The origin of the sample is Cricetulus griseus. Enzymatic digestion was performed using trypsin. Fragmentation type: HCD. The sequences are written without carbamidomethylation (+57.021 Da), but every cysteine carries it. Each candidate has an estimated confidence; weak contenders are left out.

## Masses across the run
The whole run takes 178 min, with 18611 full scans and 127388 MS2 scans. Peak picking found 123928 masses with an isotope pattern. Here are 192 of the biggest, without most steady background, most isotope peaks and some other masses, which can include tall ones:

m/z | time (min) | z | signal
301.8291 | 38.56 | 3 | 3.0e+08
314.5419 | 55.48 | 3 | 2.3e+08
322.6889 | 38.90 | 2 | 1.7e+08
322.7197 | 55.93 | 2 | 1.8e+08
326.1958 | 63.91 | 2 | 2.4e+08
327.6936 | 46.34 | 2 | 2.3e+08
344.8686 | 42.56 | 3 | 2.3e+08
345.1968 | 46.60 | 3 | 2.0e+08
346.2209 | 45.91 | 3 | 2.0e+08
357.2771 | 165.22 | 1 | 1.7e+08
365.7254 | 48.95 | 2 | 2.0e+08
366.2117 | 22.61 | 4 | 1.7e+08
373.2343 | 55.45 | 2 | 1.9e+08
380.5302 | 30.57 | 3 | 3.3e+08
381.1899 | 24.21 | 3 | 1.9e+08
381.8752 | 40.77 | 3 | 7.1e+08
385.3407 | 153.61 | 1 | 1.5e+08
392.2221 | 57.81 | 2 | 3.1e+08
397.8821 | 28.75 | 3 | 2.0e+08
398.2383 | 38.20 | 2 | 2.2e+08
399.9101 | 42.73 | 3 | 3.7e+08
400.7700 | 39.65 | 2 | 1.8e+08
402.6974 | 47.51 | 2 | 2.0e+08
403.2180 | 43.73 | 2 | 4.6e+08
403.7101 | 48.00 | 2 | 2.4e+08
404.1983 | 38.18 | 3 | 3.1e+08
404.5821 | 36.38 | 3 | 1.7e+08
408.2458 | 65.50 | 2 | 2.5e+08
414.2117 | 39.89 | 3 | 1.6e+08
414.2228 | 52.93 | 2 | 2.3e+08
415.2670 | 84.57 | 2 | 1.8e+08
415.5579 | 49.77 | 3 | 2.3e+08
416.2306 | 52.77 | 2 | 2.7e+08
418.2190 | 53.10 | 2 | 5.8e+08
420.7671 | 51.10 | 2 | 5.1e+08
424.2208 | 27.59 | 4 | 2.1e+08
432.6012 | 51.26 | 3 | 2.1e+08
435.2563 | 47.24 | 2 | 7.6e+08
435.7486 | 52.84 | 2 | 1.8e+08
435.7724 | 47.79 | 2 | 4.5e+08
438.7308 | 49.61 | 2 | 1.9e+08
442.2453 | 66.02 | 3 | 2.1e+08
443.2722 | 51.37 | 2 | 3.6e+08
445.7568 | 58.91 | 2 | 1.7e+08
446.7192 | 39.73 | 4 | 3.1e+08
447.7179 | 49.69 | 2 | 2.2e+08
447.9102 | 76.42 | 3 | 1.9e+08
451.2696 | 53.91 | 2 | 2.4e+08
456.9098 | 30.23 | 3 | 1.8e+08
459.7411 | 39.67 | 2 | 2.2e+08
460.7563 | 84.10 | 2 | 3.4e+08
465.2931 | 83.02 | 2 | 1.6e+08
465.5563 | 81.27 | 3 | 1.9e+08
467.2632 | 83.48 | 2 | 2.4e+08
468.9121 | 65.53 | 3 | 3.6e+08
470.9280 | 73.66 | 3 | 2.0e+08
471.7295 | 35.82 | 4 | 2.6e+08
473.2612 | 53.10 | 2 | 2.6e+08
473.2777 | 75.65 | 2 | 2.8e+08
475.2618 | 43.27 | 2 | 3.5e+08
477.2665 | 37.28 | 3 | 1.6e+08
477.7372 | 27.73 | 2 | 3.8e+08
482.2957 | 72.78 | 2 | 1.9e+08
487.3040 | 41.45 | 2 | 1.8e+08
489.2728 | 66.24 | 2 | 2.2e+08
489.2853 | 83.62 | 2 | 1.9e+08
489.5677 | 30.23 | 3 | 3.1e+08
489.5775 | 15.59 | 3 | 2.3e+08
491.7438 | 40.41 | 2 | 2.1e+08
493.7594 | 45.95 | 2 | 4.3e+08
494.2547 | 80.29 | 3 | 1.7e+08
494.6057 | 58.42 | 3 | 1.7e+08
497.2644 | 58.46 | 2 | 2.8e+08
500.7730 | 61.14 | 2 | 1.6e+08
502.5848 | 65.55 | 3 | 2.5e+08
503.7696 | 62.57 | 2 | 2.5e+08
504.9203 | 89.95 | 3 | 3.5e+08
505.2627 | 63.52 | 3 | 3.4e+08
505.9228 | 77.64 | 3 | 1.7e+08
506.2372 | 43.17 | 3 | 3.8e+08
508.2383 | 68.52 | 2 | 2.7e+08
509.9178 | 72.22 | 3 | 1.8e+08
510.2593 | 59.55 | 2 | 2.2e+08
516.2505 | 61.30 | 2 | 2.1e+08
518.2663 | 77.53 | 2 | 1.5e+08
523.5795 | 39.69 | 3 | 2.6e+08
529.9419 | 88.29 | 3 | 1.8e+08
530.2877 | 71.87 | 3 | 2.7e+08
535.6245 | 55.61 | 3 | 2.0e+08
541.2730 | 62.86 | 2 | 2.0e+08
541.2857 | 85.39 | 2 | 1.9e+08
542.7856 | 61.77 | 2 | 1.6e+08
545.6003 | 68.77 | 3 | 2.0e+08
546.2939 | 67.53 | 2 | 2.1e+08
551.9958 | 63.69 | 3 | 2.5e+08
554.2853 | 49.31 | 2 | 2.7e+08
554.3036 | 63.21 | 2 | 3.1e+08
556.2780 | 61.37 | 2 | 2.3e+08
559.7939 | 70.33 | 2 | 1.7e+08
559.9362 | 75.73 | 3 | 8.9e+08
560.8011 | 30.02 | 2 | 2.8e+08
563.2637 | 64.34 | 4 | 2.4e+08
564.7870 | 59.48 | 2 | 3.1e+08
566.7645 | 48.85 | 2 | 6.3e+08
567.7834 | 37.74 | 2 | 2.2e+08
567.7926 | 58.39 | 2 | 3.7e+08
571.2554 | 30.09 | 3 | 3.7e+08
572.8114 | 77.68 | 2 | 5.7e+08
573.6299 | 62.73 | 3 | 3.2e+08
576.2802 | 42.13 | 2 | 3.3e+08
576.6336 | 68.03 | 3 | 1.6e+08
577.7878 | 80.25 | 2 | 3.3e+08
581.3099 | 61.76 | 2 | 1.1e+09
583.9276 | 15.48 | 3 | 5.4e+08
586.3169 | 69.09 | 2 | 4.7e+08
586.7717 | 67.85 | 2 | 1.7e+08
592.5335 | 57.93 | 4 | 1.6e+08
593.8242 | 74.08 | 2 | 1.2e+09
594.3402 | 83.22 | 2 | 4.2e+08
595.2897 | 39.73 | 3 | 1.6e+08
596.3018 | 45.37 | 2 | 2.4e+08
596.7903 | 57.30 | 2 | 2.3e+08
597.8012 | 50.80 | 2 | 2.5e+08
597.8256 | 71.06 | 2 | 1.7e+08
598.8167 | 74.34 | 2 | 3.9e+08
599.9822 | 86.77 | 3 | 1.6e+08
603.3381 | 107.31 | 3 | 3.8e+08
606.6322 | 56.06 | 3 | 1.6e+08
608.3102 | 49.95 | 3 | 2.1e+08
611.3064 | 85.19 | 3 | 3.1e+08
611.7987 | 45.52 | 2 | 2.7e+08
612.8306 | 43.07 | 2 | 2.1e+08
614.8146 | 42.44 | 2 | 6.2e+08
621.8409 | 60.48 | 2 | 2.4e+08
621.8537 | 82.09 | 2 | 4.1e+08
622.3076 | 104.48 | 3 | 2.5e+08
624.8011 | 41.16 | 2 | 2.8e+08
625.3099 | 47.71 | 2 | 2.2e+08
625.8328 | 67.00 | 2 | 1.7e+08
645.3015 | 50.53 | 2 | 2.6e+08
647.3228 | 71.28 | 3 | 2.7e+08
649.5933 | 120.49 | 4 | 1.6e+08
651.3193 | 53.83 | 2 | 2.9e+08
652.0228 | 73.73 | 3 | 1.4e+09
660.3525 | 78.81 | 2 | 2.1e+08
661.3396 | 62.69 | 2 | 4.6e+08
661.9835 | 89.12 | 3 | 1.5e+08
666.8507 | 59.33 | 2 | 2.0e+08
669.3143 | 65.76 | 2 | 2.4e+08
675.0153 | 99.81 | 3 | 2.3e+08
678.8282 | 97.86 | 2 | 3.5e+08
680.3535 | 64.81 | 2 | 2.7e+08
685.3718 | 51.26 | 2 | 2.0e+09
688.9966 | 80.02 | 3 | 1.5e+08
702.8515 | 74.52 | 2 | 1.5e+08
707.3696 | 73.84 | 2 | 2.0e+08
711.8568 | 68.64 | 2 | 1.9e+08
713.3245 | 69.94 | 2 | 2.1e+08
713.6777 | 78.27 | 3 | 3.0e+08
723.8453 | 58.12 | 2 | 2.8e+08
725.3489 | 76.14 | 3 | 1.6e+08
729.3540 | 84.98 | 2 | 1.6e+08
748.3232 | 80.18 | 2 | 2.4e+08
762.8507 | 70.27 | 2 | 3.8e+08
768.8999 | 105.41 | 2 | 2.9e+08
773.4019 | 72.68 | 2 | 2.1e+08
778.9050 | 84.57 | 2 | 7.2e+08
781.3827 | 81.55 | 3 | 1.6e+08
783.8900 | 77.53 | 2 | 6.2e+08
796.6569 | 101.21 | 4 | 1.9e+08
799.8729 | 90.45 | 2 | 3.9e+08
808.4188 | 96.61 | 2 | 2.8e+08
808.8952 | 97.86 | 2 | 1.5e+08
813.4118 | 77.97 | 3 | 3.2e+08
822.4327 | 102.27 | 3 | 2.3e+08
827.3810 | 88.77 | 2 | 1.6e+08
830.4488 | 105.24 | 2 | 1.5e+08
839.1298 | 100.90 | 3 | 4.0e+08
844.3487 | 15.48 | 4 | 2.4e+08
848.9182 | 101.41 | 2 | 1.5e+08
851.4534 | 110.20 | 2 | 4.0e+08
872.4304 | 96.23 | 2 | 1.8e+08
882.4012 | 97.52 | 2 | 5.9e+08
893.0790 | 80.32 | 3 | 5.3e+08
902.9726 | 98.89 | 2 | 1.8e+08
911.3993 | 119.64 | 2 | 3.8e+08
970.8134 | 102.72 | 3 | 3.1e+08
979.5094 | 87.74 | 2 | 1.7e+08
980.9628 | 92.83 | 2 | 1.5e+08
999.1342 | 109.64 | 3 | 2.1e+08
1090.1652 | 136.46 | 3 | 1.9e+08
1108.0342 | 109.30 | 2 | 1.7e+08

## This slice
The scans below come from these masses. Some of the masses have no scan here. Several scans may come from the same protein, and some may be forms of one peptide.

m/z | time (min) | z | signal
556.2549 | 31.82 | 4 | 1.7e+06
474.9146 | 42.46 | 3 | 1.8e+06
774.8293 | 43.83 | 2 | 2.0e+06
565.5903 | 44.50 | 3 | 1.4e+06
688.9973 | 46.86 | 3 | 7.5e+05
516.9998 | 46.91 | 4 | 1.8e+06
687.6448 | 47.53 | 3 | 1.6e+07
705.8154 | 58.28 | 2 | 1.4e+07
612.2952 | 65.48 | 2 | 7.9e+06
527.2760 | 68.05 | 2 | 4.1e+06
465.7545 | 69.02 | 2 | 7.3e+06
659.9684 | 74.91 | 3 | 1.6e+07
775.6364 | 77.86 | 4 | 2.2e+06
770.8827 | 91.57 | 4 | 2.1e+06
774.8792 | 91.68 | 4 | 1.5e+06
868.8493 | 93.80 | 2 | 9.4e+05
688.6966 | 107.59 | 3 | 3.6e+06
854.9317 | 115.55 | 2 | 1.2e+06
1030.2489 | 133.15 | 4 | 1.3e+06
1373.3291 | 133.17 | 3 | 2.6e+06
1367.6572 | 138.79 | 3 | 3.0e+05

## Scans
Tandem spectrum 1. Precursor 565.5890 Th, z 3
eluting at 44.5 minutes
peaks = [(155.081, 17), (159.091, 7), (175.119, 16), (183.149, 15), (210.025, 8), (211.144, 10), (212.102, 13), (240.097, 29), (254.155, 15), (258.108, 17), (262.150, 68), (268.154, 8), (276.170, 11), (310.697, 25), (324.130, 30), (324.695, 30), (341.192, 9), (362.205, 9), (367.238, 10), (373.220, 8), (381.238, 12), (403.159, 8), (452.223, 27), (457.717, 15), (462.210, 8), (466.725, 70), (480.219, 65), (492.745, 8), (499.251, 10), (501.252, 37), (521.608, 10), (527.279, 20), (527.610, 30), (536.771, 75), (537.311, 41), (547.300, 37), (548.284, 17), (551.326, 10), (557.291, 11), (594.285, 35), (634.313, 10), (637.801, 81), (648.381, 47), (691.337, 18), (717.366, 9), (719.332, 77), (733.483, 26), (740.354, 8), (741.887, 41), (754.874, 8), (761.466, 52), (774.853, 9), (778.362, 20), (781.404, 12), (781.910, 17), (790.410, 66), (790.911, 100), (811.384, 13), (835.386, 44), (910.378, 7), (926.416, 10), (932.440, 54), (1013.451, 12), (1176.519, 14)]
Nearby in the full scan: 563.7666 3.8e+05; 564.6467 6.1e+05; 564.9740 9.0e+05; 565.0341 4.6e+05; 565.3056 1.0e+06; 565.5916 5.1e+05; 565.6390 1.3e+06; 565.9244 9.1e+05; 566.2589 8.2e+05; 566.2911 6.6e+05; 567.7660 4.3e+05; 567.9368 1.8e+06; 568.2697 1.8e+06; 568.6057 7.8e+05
Rank 1: EQYSDAPEEIRDSR
Confidence in the match: very strong
Annotated peaks: y_1+ (175.119), y_2+ (262.150), y_8++ (501.252), y_9++ (536.771), y_10++ (594.285), y_11++ (637.801), y_12++ (719.332), b_2+ (258.108), y_13-NH3++ (774.853), b_2-H2O+ (240.097), b_3-H2O+ (403.159), int. PEEIRD (740.354)
Likely co-fragmented peptide: LPSRPPLPGSGGSQSGAK/3 at m/z 564.97, with b_2+ (211.144), y_4+ (362.205), b_5+ (551.326), y_7+ (634.313), b_6+ (648.381), y_8+ (691.337), b_7+ (761.466), y_9+ (778.362), y_10+ (835.386), y_11+ (932.440)

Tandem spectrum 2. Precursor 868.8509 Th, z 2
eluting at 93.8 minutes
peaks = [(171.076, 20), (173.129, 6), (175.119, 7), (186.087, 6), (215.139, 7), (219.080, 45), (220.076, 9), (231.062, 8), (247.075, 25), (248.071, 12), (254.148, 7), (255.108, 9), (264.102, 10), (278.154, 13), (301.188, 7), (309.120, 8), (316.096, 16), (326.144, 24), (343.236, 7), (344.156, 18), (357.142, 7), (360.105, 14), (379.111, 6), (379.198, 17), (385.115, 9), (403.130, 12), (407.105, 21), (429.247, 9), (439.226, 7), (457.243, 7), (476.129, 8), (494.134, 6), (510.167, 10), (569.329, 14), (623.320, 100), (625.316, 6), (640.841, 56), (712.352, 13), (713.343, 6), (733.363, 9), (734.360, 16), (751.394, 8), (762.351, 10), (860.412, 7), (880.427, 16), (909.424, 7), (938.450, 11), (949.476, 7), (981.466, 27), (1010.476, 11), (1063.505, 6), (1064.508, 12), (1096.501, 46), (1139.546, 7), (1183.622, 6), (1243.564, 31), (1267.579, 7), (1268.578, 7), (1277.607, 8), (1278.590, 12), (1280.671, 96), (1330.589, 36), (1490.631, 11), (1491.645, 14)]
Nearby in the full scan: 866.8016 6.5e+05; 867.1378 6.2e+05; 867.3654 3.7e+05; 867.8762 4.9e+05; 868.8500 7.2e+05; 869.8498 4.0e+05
Rank 1: DMCSFDTEQPFTMK
Confidence in the match: very strong
Annotated peaks: y_2+ (278.154), y_3+ (379.198), y_5+ (623.320), y_6+ (751.394), y_7+ (880.427), y_8+ (981.466), y_9+ (1096.501), y_10+ (1243.564), y_11+ (1330.589), y_12+ (1490.631), b_2+ (247.075), b_3+ (407.105), b_4+ (494.134), y_6-H2O+ (733.363), y_6-NH3+ (734.360), b_4-H2O+ (476.129), a_2+ (219.080), a_3+ (379.111), int. CS-CO (220.076), int. CS (248.071), int. CSFD (510.167), y_12+ isotope (1491.645)
Likely co-fragmented peptide: GQSAIPPCMILPEPVK/2 at m/z 868.96, with b_2+ (186.087), y_3+ (343.236), b_4+ (344.156), b_5+ (457.243), y_5+ (569.329), y_10+ (1183.622), y_11+ (1280.671)

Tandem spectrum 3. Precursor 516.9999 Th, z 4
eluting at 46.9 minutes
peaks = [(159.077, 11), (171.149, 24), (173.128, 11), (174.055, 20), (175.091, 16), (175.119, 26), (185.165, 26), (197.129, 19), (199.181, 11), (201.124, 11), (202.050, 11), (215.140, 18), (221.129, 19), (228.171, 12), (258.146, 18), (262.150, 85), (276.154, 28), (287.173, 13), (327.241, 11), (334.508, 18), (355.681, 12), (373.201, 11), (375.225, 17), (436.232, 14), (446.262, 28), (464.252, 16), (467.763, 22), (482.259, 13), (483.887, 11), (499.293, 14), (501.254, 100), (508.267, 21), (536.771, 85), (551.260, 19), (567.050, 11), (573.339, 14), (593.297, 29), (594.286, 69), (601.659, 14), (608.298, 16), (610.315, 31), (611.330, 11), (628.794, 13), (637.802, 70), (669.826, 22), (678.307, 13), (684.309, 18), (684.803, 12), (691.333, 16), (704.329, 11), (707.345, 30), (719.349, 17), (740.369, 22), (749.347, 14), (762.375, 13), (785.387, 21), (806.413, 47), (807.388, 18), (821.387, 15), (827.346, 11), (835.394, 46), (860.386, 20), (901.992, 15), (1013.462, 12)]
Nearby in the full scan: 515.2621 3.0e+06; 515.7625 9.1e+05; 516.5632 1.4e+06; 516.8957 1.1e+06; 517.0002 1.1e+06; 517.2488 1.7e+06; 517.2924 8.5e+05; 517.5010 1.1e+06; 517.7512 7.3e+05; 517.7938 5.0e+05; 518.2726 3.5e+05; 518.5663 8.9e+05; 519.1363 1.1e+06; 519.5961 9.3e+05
Compared with scan 1, this peptide measures about 370.23 Da heavier. Shared peaks include scan 1's y_1+, y_2+, y_8++, y_9++, y_10++ and y_11++.
Rank 1: ELKEQYSDAPEEIRDSR
Confidence in the match: strong
Annotated peaks: y_1+ (175.119), y_2+ (262.150), y_8++ (501.254), y_8+++ (334.508), y_9++ (536.771), y_10++ (594.286), y_11++ (637.802), y_11-H2O++ (628.794), b_4-H2O+ (482.259), b_5-H2O+ (610.315), a_2+ (215.140)

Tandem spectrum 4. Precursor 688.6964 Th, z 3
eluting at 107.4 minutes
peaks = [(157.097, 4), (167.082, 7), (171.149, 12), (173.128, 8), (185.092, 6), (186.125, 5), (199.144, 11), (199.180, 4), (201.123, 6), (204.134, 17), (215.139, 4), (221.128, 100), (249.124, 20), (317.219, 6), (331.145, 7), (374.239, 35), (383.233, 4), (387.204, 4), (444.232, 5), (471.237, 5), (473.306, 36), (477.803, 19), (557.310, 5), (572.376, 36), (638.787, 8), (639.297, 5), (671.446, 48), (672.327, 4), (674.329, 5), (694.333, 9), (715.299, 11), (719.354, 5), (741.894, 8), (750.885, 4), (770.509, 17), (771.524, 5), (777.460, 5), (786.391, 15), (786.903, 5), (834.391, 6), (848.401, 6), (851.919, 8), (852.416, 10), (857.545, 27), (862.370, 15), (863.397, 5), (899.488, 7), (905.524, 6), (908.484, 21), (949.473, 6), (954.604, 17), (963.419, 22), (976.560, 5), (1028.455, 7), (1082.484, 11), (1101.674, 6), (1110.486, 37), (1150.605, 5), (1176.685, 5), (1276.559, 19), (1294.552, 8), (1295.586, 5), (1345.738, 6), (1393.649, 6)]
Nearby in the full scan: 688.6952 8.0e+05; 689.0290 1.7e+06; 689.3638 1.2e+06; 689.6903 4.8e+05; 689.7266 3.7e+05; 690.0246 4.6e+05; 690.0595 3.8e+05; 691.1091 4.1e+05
Rank 1: TFYGLHEDFPSVVVVGLGK
Confidence in the match: very strong
Annotated peaks: y_2+ (204.134), y_3+ (317.219), y_4+ (374.239), y_5+ (473.306), y_6+ (572.376), y_7+ (671.446), y_8+ (770.509), y_9+ (857.545), y_10+ (954.604), y_10++ (477.803), y_11+ (1101.674), y_13+ (1345.738), y_14++ (741.894), y_17++ (908.484), b_2+ (249.124), b_6+ (719.354), b_7+ (848.401), b_8+ (963.419), b_9+ (1110.486), b_12+ (1393.649), y_2-H2O+ (186.125), y_17-H2O++ (899.488), b_11-H2O+ (1276.559), b_11-H2O++ (638.787), a_2+ (221.128), int. VG (157.097), int. PS-H2O (167.082), int. VV-CO (171.149), int. PS (185.092), int. VV (199.144), int. YGLH (471.237)

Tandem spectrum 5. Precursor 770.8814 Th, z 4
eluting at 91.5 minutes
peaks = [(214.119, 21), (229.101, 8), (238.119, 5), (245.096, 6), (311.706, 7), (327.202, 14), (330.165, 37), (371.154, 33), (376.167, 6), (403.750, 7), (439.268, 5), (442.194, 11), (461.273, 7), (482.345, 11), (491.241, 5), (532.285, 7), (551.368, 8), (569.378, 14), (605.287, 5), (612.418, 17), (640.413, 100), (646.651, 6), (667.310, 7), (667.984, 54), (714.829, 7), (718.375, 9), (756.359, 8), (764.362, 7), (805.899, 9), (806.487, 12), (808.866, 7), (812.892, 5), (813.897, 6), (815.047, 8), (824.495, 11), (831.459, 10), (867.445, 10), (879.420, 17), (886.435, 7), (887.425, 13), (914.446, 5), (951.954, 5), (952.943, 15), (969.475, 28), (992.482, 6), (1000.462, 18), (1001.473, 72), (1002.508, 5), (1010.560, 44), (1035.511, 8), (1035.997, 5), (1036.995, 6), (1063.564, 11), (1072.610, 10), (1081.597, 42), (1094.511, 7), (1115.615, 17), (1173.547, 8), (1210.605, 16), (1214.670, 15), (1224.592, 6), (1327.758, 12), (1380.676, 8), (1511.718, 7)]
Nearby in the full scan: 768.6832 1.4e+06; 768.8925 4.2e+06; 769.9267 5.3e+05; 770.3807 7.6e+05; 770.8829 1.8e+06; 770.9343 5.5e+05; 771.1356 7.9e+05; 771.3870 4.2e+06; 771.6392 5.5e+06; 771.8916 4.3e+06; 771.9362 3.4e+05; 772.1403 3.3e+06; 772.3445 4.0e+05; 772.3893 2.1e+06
Rank 1: none found

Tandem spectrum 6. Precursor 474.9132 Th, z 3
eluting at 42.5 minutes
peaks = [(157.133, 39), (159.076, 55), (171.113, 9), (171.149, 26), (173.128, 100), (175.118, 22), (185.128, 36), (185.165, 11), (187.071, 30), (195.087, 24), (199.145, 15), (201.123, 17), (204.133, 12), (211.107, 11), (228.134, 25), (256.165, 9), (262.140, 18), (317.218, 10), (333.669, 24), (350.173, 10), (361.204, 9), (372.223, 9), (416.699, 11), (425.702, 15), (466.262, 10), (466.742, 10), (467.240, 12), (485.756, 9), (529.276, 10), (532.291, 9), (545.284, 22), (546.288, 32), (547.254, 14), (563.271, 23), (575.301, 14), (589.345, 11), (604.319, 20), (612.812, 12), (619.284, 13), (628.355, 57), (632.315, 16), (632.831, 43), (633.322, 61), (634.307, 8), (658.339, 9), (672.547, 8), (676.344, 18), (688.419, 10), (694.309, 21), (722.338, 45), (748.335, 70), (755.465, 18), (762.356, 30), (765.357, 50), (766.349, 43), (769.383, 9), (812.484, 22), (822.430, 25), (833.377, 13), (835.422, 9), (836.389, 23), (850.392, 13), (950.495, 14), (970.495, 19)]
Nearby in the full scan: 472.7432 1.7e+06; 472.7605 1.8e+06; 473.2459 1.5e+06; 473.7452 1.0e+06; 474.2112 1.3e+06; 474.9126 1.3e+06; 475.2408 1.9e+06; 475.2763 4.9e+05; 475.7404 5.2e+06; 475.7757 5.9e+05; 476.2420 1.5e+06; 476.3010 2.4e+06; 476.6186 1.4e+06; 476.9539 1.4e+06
Rank 1: ASGGSLQGHPAVWR
Confidence in the match: very strong
Annotated peaks: y_1+ (175.118), y_5+ (628.355), y_7+ (822.430), y_8+ (950.495), y_9++ (532.291), y_11++ (604.319), y_12++ (632.831), y_13++ (676.344), b_2+ (159.076), y_8-NH3++ (467.240)

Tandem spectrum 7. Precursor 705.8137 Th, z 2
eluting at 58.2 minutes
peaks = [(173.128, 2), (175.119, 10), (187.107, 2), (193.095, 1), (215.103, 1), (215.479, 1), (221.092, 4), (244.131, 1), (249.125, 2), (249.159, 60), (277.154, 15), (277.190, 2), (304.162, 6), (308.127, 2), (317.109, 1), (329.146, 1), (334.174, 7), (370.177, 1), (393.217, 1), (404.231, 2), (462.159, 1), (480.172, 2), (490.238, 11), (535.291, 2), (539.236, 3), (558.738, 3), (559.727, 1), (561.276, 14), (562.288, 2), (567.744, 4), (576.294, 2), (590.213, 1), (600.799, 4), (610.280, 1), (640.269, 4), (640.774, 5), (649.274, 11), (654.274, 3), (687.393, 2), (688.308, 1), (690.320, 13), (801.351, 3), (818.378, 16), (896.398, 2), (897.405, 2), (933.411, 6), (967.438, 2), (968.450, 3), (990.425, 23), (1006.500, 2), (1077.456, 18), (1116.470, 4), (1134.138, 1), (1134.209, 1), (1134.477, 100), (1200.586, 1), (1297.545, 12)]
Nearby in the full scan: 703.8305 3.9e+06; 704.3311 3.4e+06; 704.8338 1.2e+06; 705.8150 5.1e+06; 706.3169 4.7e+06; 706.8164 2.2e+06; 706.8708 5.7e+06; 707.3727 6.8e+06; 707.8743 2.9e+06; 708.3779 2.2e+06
Rank 1: LYGSGDQEAWER
Confidence in the match: very strong
Annotated peaks: y_1+ (175.119), y_2+ (304.162), y_3+ (490.238), y_4+ (561.276), y_5+ (690.320), y_6+ (818.378), y_7+ (933.411), y_8+ (990.425), y_9+ (1077.456), y_9++ (539.236), y_10+ (1134.477), y_10++ (567.744), y_11+ (1297.545), y_11++ (649.274), b_2+ (277.154), b_3+ (334.174), y_6-NH3+ (801.351), y_10-H2O+ (1116.470), y_10-H2O++ (558.738), y_11-H2O++ (640.269), a_2+ (249.159), int. YG-CO (193.095), int. YG (221.092), int. GSGD (317.109), int. QEA (329.146), y_11-H2O++ isotope (640.774)

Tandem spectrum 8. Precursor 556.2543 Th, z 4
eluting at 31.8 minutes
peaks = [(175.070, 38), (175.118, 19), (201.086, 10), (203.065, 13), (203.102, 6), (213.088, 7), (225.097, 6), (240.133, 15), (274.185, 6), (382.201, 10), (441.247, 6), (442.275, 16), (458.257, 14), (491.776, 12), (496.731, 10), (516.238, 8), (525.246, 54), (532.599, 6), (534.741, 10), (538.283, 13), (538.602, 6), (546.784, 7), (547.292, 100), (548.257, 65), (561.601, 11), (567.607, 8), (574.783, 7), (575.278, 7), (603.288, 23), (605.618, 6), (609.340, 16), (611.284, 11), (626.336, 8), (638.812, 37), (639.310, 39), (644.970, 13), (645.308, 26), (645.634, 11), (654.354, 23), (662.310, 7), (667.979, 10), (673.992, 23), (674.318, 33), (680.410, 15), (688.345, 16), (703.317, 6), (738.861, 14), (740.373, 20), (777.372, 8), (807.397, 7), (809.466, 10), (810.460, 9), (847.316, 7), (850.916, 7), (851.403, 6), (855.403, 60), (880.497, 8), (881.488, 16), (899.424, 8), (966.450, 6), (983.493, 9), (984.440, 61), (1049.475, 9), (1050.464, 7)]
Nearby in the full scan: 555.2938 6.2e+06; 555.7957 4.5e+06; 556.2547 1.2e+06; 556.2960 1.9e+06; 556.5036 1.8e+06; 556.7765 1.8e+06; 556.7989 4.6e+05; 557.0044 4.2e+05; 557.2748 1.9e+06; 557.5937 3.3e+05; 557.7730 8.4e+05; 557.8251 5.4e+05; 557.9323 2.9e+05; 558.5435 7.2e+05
Rank 1: DSSTMSHTVAGVGGGDHSHQVR
Confidence in the match: very strong
Annotated peaks: y_1+ (175.118), y_2+ (274.185), y_5+ (626.336), y_6++ (382.201), y_9++ (496.731), y_10+ (1049.475), y_10++ (525.246), y_11++ (574.783), y_12++ (603.288), y_13++ (638.812), y_14++ (688.345), y_15++ (738.861), y_16++ (807.397), y_16+++ (538.602), y_17++ (850.916), y_17+++ (567.607), y_18+++ (611.284), y_19+++ (644.970), y_20+++ (673.992), b_2+ (203.065), b_8+ (847.316), y_10-H2O++ (516.238), a_2+ (175.070), y_13++ isotope (639.310), y_19+++ isotope (645.308)

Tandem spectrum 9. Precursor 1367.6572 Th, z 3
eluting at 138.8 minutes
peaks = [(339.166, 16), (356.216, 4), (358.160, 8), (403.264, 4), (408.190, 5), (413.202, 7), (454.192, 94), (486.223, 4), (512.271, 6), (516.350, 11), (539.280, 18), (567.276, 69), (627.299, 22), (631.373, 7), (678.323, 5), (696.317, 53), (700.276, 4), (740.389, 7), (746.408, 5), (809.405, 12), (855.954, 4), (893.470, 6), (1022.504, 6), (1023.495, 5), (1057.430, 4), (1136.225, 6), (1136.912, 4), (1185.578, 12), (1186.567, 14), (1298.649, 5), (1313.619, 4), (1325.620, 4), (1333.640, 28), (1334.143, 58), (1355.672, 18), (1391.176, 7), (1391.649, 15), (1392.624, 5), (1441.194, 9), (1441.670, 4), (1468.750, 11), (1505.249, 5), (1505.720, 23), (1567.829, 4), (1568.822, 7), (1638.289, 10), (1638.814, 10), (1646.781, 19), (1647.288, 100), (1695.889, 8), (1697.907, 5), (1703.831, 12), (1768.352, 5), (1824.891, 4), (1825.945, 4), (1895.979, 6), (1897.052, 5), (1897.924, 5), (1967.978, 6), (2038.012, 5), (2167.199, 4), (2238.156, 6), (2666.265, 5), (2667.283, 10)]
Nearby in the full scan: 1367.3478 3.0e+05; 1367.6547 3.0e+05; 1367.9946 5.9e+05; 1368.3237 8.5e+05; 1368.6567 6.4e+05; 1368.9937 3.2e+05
Rank 1: [Gln->pyro-Glu]-QVQDLELPSVEVDPCGDAQAAAEGAVLGLYEFDDLKQK
Confidence in the match: very strong
Annotated peaks: y_3+ (403.264), y_4+ (516.350), y_5+ (631.373), y_6+ (746.408), y_7+ (893.470), y_8+ (1022.504), y_9+ (1185.578), y_10+ (1298.649), y_11+ (1355.672), y_12+ (1468.750), y_13+ (1567.829), y_15+ (1695.889), y_17+ (1895.979), y_19+ (2038.012), y_25+ (2666.265), y_25++ (1333.640), y_26++ (1391.176), y_31++ (1646.781), b_3+ (339.166), b_4+ (454.192), b_5+ (567.276), b_6+ (696.317), b_7+ (809.405), y_31-NH3++ (1638.289), a_5+ (539.280), int. LEL (356.216), int. DLE (358.160), int. PSVE (413.202), int. PSVEV (512.271), int. PSVEVD (627.299), y_25++ isotope (1334.143), y_13+ isotope (1568.822), y_25+ isotope (2667.283)

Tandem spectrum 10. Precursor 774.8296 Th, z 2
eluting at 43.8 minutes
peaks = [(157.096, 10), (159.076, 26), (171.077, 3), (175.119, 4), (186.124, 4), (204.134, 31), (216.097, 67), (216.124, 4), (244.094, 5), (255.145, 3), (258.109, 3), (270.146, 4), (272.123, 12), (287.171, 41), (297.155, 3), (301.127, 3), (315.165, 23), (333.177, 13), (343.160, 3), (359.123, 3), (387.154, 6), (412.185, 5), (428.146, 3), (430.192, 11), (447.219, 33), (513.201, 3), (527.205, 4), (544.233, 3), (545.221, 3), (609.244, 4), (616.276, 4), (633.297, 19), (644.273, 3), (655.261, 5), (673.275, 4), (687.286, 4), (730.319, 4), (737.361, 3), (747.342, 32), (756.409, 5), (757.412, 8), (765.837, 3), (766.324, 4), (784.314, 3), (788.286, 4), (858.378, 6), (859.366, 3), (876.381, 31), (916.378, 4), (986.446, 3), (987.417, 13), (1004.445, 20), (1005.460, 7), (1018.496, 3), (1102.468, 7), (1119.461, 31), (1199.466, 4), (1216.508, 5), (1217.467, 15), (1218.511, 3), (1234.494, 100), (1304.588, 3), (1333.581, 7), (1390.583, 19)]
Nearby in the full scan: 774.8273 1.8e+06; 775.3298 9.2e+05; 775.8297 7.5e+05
Rank 1: SAGVDDQENWNEGK
Confidence in the match: very strong
Annotated peaks: y_2+ (204.134), y_3+ (333.177), y_4+ (447.219), y_5+ (633.297), y_6+ (747.342), y_7+ (876.381), y_8+ (1004.445), y_9+ (1119.461), y_10+ (1234.494), y_12+ (1390.583), b_2+ (159.076), b_3+ (216.097), b_4+ (315.165), b_5+ (430.192), b_6+ (545.221), b_7+ (673.275), y_2-H2O+ (186.124), y_5-NH3+ (616.276), y_6-NH3+ (730.319), y_7-H2O+ (858.378), y_7-NH3+ (859.366), y_8-NH3+ (987.417), y_10-NH3+ (1217.467), y_10-NH3++ (609.244), y_12-NH3++ (687.286), b_4-H2O+ (297.155), b_5-H2O+ (412.185), b_6-H2O+ (527.205), b_7-H2O+ (655.261), b_8-H2O+ (784.314), b_11-NH3+ (1199.466), a_4+ (287.171), precursor-NH3++ (766.324), int. GV (157.096), int. DQ (244.094), int. QE (258.109), int. GVD (272.123), int. NW (301.127), int. AGVD (343.160)

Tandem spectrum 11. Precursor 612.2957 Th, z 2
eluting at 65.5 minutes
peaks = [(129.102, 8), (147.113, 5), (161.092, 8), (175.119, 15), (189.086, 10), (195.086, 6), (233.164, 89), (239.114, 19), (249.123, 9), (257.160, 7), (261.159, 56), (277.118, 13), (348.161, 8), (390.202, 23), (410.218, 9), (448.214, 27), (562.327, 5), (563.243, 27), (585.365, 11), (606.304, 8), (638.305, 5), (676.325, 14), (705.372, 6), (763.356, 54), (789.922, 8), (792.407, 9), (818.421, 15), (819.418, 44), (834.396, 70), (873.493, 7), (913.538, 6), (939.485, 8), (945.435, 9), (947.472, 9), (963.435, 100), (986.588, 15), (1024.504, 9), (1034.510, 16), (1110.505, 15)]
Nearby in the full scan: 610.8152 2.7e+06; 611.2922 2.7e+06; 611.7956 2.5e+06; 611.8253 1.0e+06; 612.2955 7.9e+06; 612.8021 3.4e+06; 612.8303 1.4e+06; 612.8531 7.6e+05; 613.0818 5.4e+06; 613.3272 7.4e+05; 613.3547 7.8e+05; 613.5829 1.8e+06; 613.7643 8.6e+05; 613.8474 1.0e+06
Rank 1: LFEASIDTGDR
Confidence in the match: very strong
Annotated peaks: y_1+ (175.119), y_4+ (448.214), y_5+ (563.243), y_6+ (676.325), y_7+ (763.356), y_8+ (834.396), y_9+ (963.435), y_10+ (1110.505), b_2+ (261.159), b_3+ (390.202), y_9-H2O+ (945.435), a_2+ (233.164), int. FE-CO (249.123), int. FE (277.118)

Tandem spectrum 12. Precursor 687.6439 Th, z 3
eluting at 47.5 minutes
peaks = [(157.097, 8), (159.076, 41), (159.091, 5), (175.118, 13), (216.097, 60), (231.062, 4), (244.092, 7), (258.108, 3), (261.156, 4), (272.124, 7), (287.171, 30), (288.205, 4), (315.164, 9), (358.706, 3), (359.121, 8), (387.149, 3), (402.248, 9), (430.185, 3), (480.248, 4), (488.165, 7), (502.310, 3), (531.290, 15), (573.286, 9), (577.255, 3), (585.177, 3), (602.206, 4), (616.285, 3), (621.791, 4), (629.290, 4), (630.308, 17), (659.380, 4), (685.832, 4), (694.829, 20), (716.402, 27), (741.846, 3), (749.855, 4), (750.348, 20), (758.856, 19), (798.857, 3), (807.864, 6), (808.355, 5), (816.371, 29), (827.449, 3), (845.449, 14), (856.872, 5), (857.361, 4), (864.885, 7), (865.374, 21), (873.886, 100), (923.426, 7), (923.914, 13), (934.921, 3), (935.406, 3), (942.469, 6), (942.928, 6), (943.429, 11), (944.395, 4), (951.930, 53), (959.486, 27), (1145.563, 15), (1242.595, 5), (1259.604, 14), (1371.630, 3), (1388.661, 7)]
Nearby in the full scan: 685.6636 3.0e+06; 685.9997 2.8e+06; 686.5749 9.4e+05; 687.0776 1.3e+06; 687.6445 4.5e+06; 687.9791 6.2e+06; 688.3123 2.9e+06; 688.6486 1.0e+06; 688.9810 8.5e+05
Relative to scan 10, the neutral mass is about 512.27 Da heavier. Shared peaks include that scan's b_2+, b_3+ and b_4+. Moved by the same mass: that scan's y_2+ to 716.402 (y_6+ here), y_3+ to 845.449 (y_7+ here), y_4+ to 959.486 (y_8+ here), y_5+ to 1145.563 (y_9+ here), y_6+ to 1259.604 (y_10+ here).
Rank 1: SAGVDDQENWNEGKENIR
Confidence in the match: very strong
Annotated peaks: y_1+ (175.118), y_2+ (288.205), y_3+ (402.248), y_4+ (531.290), y_5+ (659.380), y_6+ (716.402), y_6++ (358.706), y_7+ (845.449), y_8+ (959.486), y_8++ (480.248), y_9+ (1145.563), y_9++ (573.286), y_10+ (1259.604), y_10++ (630.308), y_11+ (1388.661), y_11++ (694.829), y_12++ (758.856), y_13++ (816.371), y_14++ (873.886), y_15++ (923.426), y_16++ (951.930), b_2+ (159.076), b_3+ (216.097), b_4+ (315.164), y_8-NH3+ (942.469), y_10-NH3+ (1242.595), y_10-NH3++ (621.791), y_11-NH3+ (1371.630), y_11-H2O++ (685.832), y_12-H2O++ (749.855), y_12-NH3++ (750.348), y_13-NH3++ (807.864), y_14-H2O++ (864.885), y_14-NH3++ (865.374), y_16-H2O++ (942.928), b_17-NH3++ (935.406), a_4+ (287.171), int. GV (157.097), int. DD (231.062), int. DQ (244.092), int. QE (258.108), int. GVD (272.124), int. DDQ (359.121), int. GVDD (387.149), int. DDQE (488.165), immonium W (159.091), y_16-H2O++ isotope (943.429)

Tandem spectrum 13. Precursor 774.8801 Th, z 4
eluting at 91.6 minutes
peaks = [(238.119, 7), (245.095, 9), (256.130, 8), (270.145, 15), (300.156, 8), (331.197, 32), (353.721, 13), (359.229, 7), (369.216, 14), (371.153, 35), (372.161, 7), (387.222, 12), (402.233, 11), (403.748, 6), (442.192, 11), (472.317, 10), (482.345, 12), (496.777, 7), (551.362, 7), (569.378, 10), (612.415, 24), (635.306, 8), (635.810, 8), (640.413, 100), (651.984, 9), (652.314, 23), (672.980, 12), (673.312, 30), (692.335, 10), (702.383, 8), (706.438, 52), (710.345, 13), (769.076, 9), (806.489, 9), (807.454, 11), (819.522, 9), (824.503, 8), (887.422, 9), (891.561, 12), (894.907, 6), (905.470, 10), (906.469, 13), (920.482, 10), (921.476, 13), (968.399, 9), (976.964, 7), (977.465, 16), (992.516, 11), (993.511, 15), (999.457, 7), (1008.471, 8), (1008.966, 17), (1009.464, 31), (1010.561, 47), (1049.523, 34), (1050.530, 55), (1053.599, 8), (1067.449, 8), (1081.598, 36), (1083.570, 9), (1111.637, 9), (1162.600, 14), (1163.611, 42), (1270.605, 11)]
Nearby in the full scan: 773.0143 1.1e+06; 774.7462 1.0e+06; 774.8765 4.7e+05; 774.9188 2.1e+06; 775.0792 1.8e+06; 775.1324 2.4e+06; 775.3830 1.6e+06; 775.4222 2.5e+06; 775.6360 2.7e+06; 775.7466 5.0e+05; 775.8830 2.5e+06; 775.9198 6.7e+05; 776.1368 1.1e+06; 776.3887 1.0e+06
Rank 1: unidentified

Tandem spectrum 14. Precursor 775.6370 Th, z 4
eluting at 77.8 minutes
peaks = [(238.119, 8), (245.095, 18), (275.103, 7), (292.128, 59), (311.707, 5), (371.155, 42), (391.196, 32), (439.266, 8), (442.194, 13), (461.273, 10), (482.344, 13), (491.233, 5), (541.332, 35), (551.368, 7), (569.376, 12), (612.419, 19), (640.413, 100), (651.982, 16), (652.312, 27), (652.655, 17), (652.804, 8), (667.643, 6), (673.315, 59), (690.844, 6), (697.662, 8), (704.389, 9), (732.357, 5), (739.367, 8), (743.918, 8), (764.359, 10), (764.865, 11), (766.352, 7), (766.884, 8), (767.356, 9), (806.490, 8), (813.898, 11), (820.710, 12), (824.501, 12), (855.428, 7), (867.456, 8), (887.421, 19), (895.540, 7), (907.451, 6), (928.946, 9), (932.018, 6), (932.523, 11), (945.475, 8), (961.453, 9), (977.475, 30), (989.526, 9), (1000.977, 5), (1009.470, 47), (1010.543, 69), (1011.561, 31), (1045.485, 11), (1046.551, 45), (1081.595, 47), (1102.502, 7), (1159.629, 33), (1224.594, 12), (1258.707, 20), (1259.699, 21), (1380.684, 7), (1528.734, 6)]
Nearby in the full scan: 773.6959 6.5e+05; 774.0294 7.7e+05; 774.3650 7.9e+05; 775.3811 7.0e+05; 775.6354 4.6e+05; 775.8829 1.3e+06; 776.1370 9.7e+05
Rank 1: RVIISAPSADAPMFVMGMNQDKYDNSLK via the M+1 peak
Confidence in the match: strong
Annotated peaks: y_4+ (461.273), y_6+ (739.367), y_7+ (867.456), y_10+ (1224.594), y_17++ (1009.470), y_17+++ (673.315), y_19++ (1102.502), b_4+ (482.344), b_5+ (569.376), b_6+ (640.413), b_8+ (824.501), b_9+ (895.540), b_10+ (1010.543), b_11+ (1081.595), b_5-H2O+ (551.368), b_6-H2O++ (311.707), b_8-H2O+ (806.490), b_9-H2O++ (439.266), b_18-H2O++ (928.946), a_6+ (612.419), int. PSAD (371.155), int. PSADA (442.194)

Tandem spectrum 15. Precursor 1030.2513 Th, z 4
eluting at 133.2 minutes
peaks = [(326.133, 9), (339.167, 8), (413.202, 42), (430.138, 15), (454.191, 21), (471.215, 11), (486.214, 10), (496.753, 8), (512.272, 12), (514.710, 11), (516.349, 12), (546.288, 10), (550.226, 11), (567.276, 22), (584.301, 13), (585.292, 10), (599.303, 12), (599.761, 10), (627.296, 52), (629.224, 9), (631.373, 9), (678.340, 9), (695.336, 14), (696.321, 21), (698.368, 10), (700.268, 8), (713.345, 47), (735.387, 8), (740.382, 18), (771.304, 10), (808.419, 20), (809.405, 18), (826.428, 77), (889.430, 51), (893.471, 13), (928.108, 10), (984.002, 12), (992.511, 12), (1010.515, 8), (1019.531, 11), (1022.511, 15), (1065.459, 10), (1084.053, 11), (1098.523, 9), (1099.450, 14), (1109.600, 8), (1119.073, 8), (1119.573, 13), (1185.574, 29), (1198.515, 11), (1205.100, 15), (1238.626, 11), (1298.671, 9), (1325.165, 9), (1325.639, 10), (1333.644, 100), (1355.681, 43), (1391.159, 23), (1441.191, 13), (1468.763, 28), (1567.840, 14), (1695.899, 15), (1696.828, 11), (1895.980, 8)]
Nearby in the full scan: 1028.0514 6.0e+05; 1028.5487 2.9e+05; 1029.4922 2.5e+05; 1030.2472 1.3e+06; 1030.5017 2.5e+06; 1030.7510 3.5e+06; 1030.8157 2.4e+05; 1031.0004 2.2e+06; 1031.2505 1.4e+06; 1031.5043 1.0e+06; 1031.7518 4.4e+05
Compared with scan 9, the neutral mass is about 17.03 Da heavier. The peaks in common include that scan's y_10+, y_11+, y_12+, y_13+, y_15+, y_17+, y_25++ and y_26++. Shifted by that mass: that scan's b_4+ to 471.215, b_5+ to 584.301, b_6+ to 713.345, b_7+ to 826.428.
Rank 1: QVQDLELPSVEVDPCGDAQAAAEGAVLGLYEFDDLKQK
Confidence in the match: very strong
Annotated peaks: y_4+ (516.349), y_5+ (631.373), y_7+ (893.471), y_8+ (1022.511), y_9+ (1185.574), y_10+ (1298.671), y_11+ (1355.681), y_11++ (678.340), y_12+ (1468.763), y_13+ (1567.840), y_15+ (1695.899), y_17+ (1895.980), y_18++ (984.002), y_19++ (1019.531), y_21++ (1119.073), y_23++ (1205.100), y_25++ (1333.644), y_25+++ (889.430), y_26++ (1391.159), b_4+ (471.215), b_5+ (584.301), b_6+ (713.345), b_7+ (826.428), b_9+ (1010.515), b_11+ (1238.626), b_3-NH3+ (339.167), b_4-NH3+ (454.191), b_5-NH3+ (567.276), b_6-H2O+ (695.336), b_6-NH3+ (696.321), b_7-H2O+ (808.419), b_7-NH3+ (809.405), b_9-H2O+ (992.511), int. PSVE (413.202), int. DPCG (430.138), int. PSVEV (512.272), int. PSVEVD (627.296), y_21++ isotope (1119.573)

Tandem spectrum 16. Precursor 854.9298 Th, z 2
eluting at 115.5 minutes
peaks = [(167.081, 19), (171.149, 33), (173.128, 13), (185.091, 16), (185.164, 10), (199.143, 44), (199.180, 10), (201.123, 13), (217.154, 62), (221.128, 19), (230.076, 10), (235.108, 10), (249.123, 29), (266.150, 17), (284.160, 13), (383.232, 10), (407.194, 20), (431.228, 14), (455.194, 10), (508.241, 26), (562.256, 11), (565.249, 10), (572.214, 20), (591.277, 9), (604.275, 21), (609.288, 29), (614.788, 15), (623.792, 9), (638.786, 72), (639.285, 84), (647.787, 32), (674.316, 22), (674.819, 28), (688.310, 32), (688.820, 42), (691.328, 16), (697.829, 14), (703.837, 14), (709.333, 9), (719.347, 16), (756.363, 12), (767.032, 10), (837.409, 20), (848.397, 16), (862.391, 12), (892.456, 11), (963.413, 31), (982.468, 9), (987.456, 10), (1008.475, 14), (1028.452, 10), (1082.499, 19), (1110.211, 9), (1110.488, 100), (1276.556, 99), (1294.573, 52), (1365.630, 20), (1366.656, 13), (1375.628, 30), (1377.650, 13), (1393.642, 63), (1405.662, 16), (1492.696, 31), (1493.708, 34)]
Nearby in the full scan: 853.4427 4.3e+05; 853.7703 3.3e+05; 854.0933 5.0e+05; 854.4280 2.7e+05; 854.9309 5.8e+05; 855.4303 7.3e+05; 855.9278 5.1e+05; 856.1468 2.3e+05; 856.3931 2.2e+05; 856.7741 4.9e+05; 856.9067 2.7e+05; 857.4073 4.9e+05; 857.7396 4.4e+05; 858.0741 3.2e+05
Against scan 4, the neutral mass is about 355.22 Da lighter. The peaks in common include scan 4's b_2+, b_6+, b_7+, b_8+, b_9+ and b_12+. Shifted by that mass: scan 4's y_6+ to 217.154 (y_2+ here).
Rank 1: TFYGLHEDFPSVVVV
Confidence in the match: very strong
Annotated peaks: y_2+ (217.154), b_2+ (249.123), b_6+ (719.347), b_7+ (848.397), b_8+ (963.413), b_9+ (1110.488), b_10++ (604.275), b_11+ (1294.573), b_11++ (647.787), b_12+ (1393.642), b_13+ (1492.696), y_2-H2O+ (199.143), b_11-H2O+ (1276.556), b_11-H2O++ (638.786), b_12-H2O+ (1375.628), b_12-H2O++ (688.310), a_2+ (221.128), a_9+ (1082.499), int. PS-H2O (167.081), int. PS (185.091), int. PSV-H2O (266.150), int. PSV (284.160), int. FPSV (431.228), b_11-H2O++ isotope (639.285), b_13+ isotope (1493.708)

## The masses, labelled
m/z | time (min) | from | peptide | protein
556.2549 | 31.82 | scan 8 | DSSTMSHTVAGVGGGDHSHQVR | Prkci
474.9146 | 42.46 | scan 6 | ASGGSLQGHPAVWR | Ngdn
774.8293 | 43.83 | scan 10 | SAGVDDQENWNEGK | Lap3
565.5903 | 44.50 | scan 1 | EQYSDAPEEIRDSR | Ngdn
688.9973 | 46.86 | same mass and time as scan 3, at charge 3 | ELKEQYSDAPEEIRDSR | Ngdn
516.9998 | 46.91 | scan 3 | ELKEQYSDAPEEIRDSR | Ngdn
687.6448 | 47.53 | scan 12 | SAGVDDQENWNEGKENIR | Lap3
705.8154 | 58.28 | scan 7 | LYGSGDQEAWER | Lap3
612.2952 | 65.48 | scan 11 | LFEASIDTGDR | Lap3
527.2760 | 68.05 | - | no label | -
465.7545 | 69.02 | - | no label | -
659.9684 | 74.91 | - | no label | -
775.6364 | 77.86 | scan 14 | RVIISAPSADAPMFVMGMNQDKYDNSLK via the M+1 peak | a variant or close relative of GAPDH
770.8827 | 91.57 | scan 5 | no label | -
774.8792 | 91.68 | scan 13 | no label | -
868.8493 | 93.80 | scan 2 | DMCSFDTEQPFTMK | Prkci
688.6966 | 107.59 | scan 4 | TFYGLHEDFPSVVVVGLGK | Lap3
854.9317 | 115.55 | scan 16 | TFYGLHEDFPSVVVV | Lap3
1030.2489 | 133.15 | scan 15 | QVQDLELPSVEVDPCGDAQAAAEGAVLGLYEFDDLKQK | Lap3
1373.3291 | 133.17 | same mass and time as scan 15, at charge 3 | QVQDLELPSVEVDPCGDAQAAAEGAVLGLYEFDDLKQK | Lap3
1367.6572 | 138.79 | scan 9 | [Gln->pyro-Glu]-QVQDLELPSVEVDPCGDAQAAAEGAVLGLYEFDDLKQK | Lap3

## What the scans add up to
- Scans 1, 3 and 6: 3 peptides of Neuroguidin (Ngdn, G3HDG3). These scans cover residues 75-88 and 208-224 of its 315 residues.
- Scans 2 and 8: 2 peptides of Protein kinase C (Prkci, A0A8C2LDE5). These scans cover residues 6-27 and 56-69 of its 596 residues.
- Scans 4, 7, 9, 10, 11, 12, 15 and 16: 7 peptides of Cytosol aminopeptidase (Lap3, A0A098KXE1). These scans cover residues 85-103, 105-122, 131-168, 177-188 and 418-428 of its 519 residues.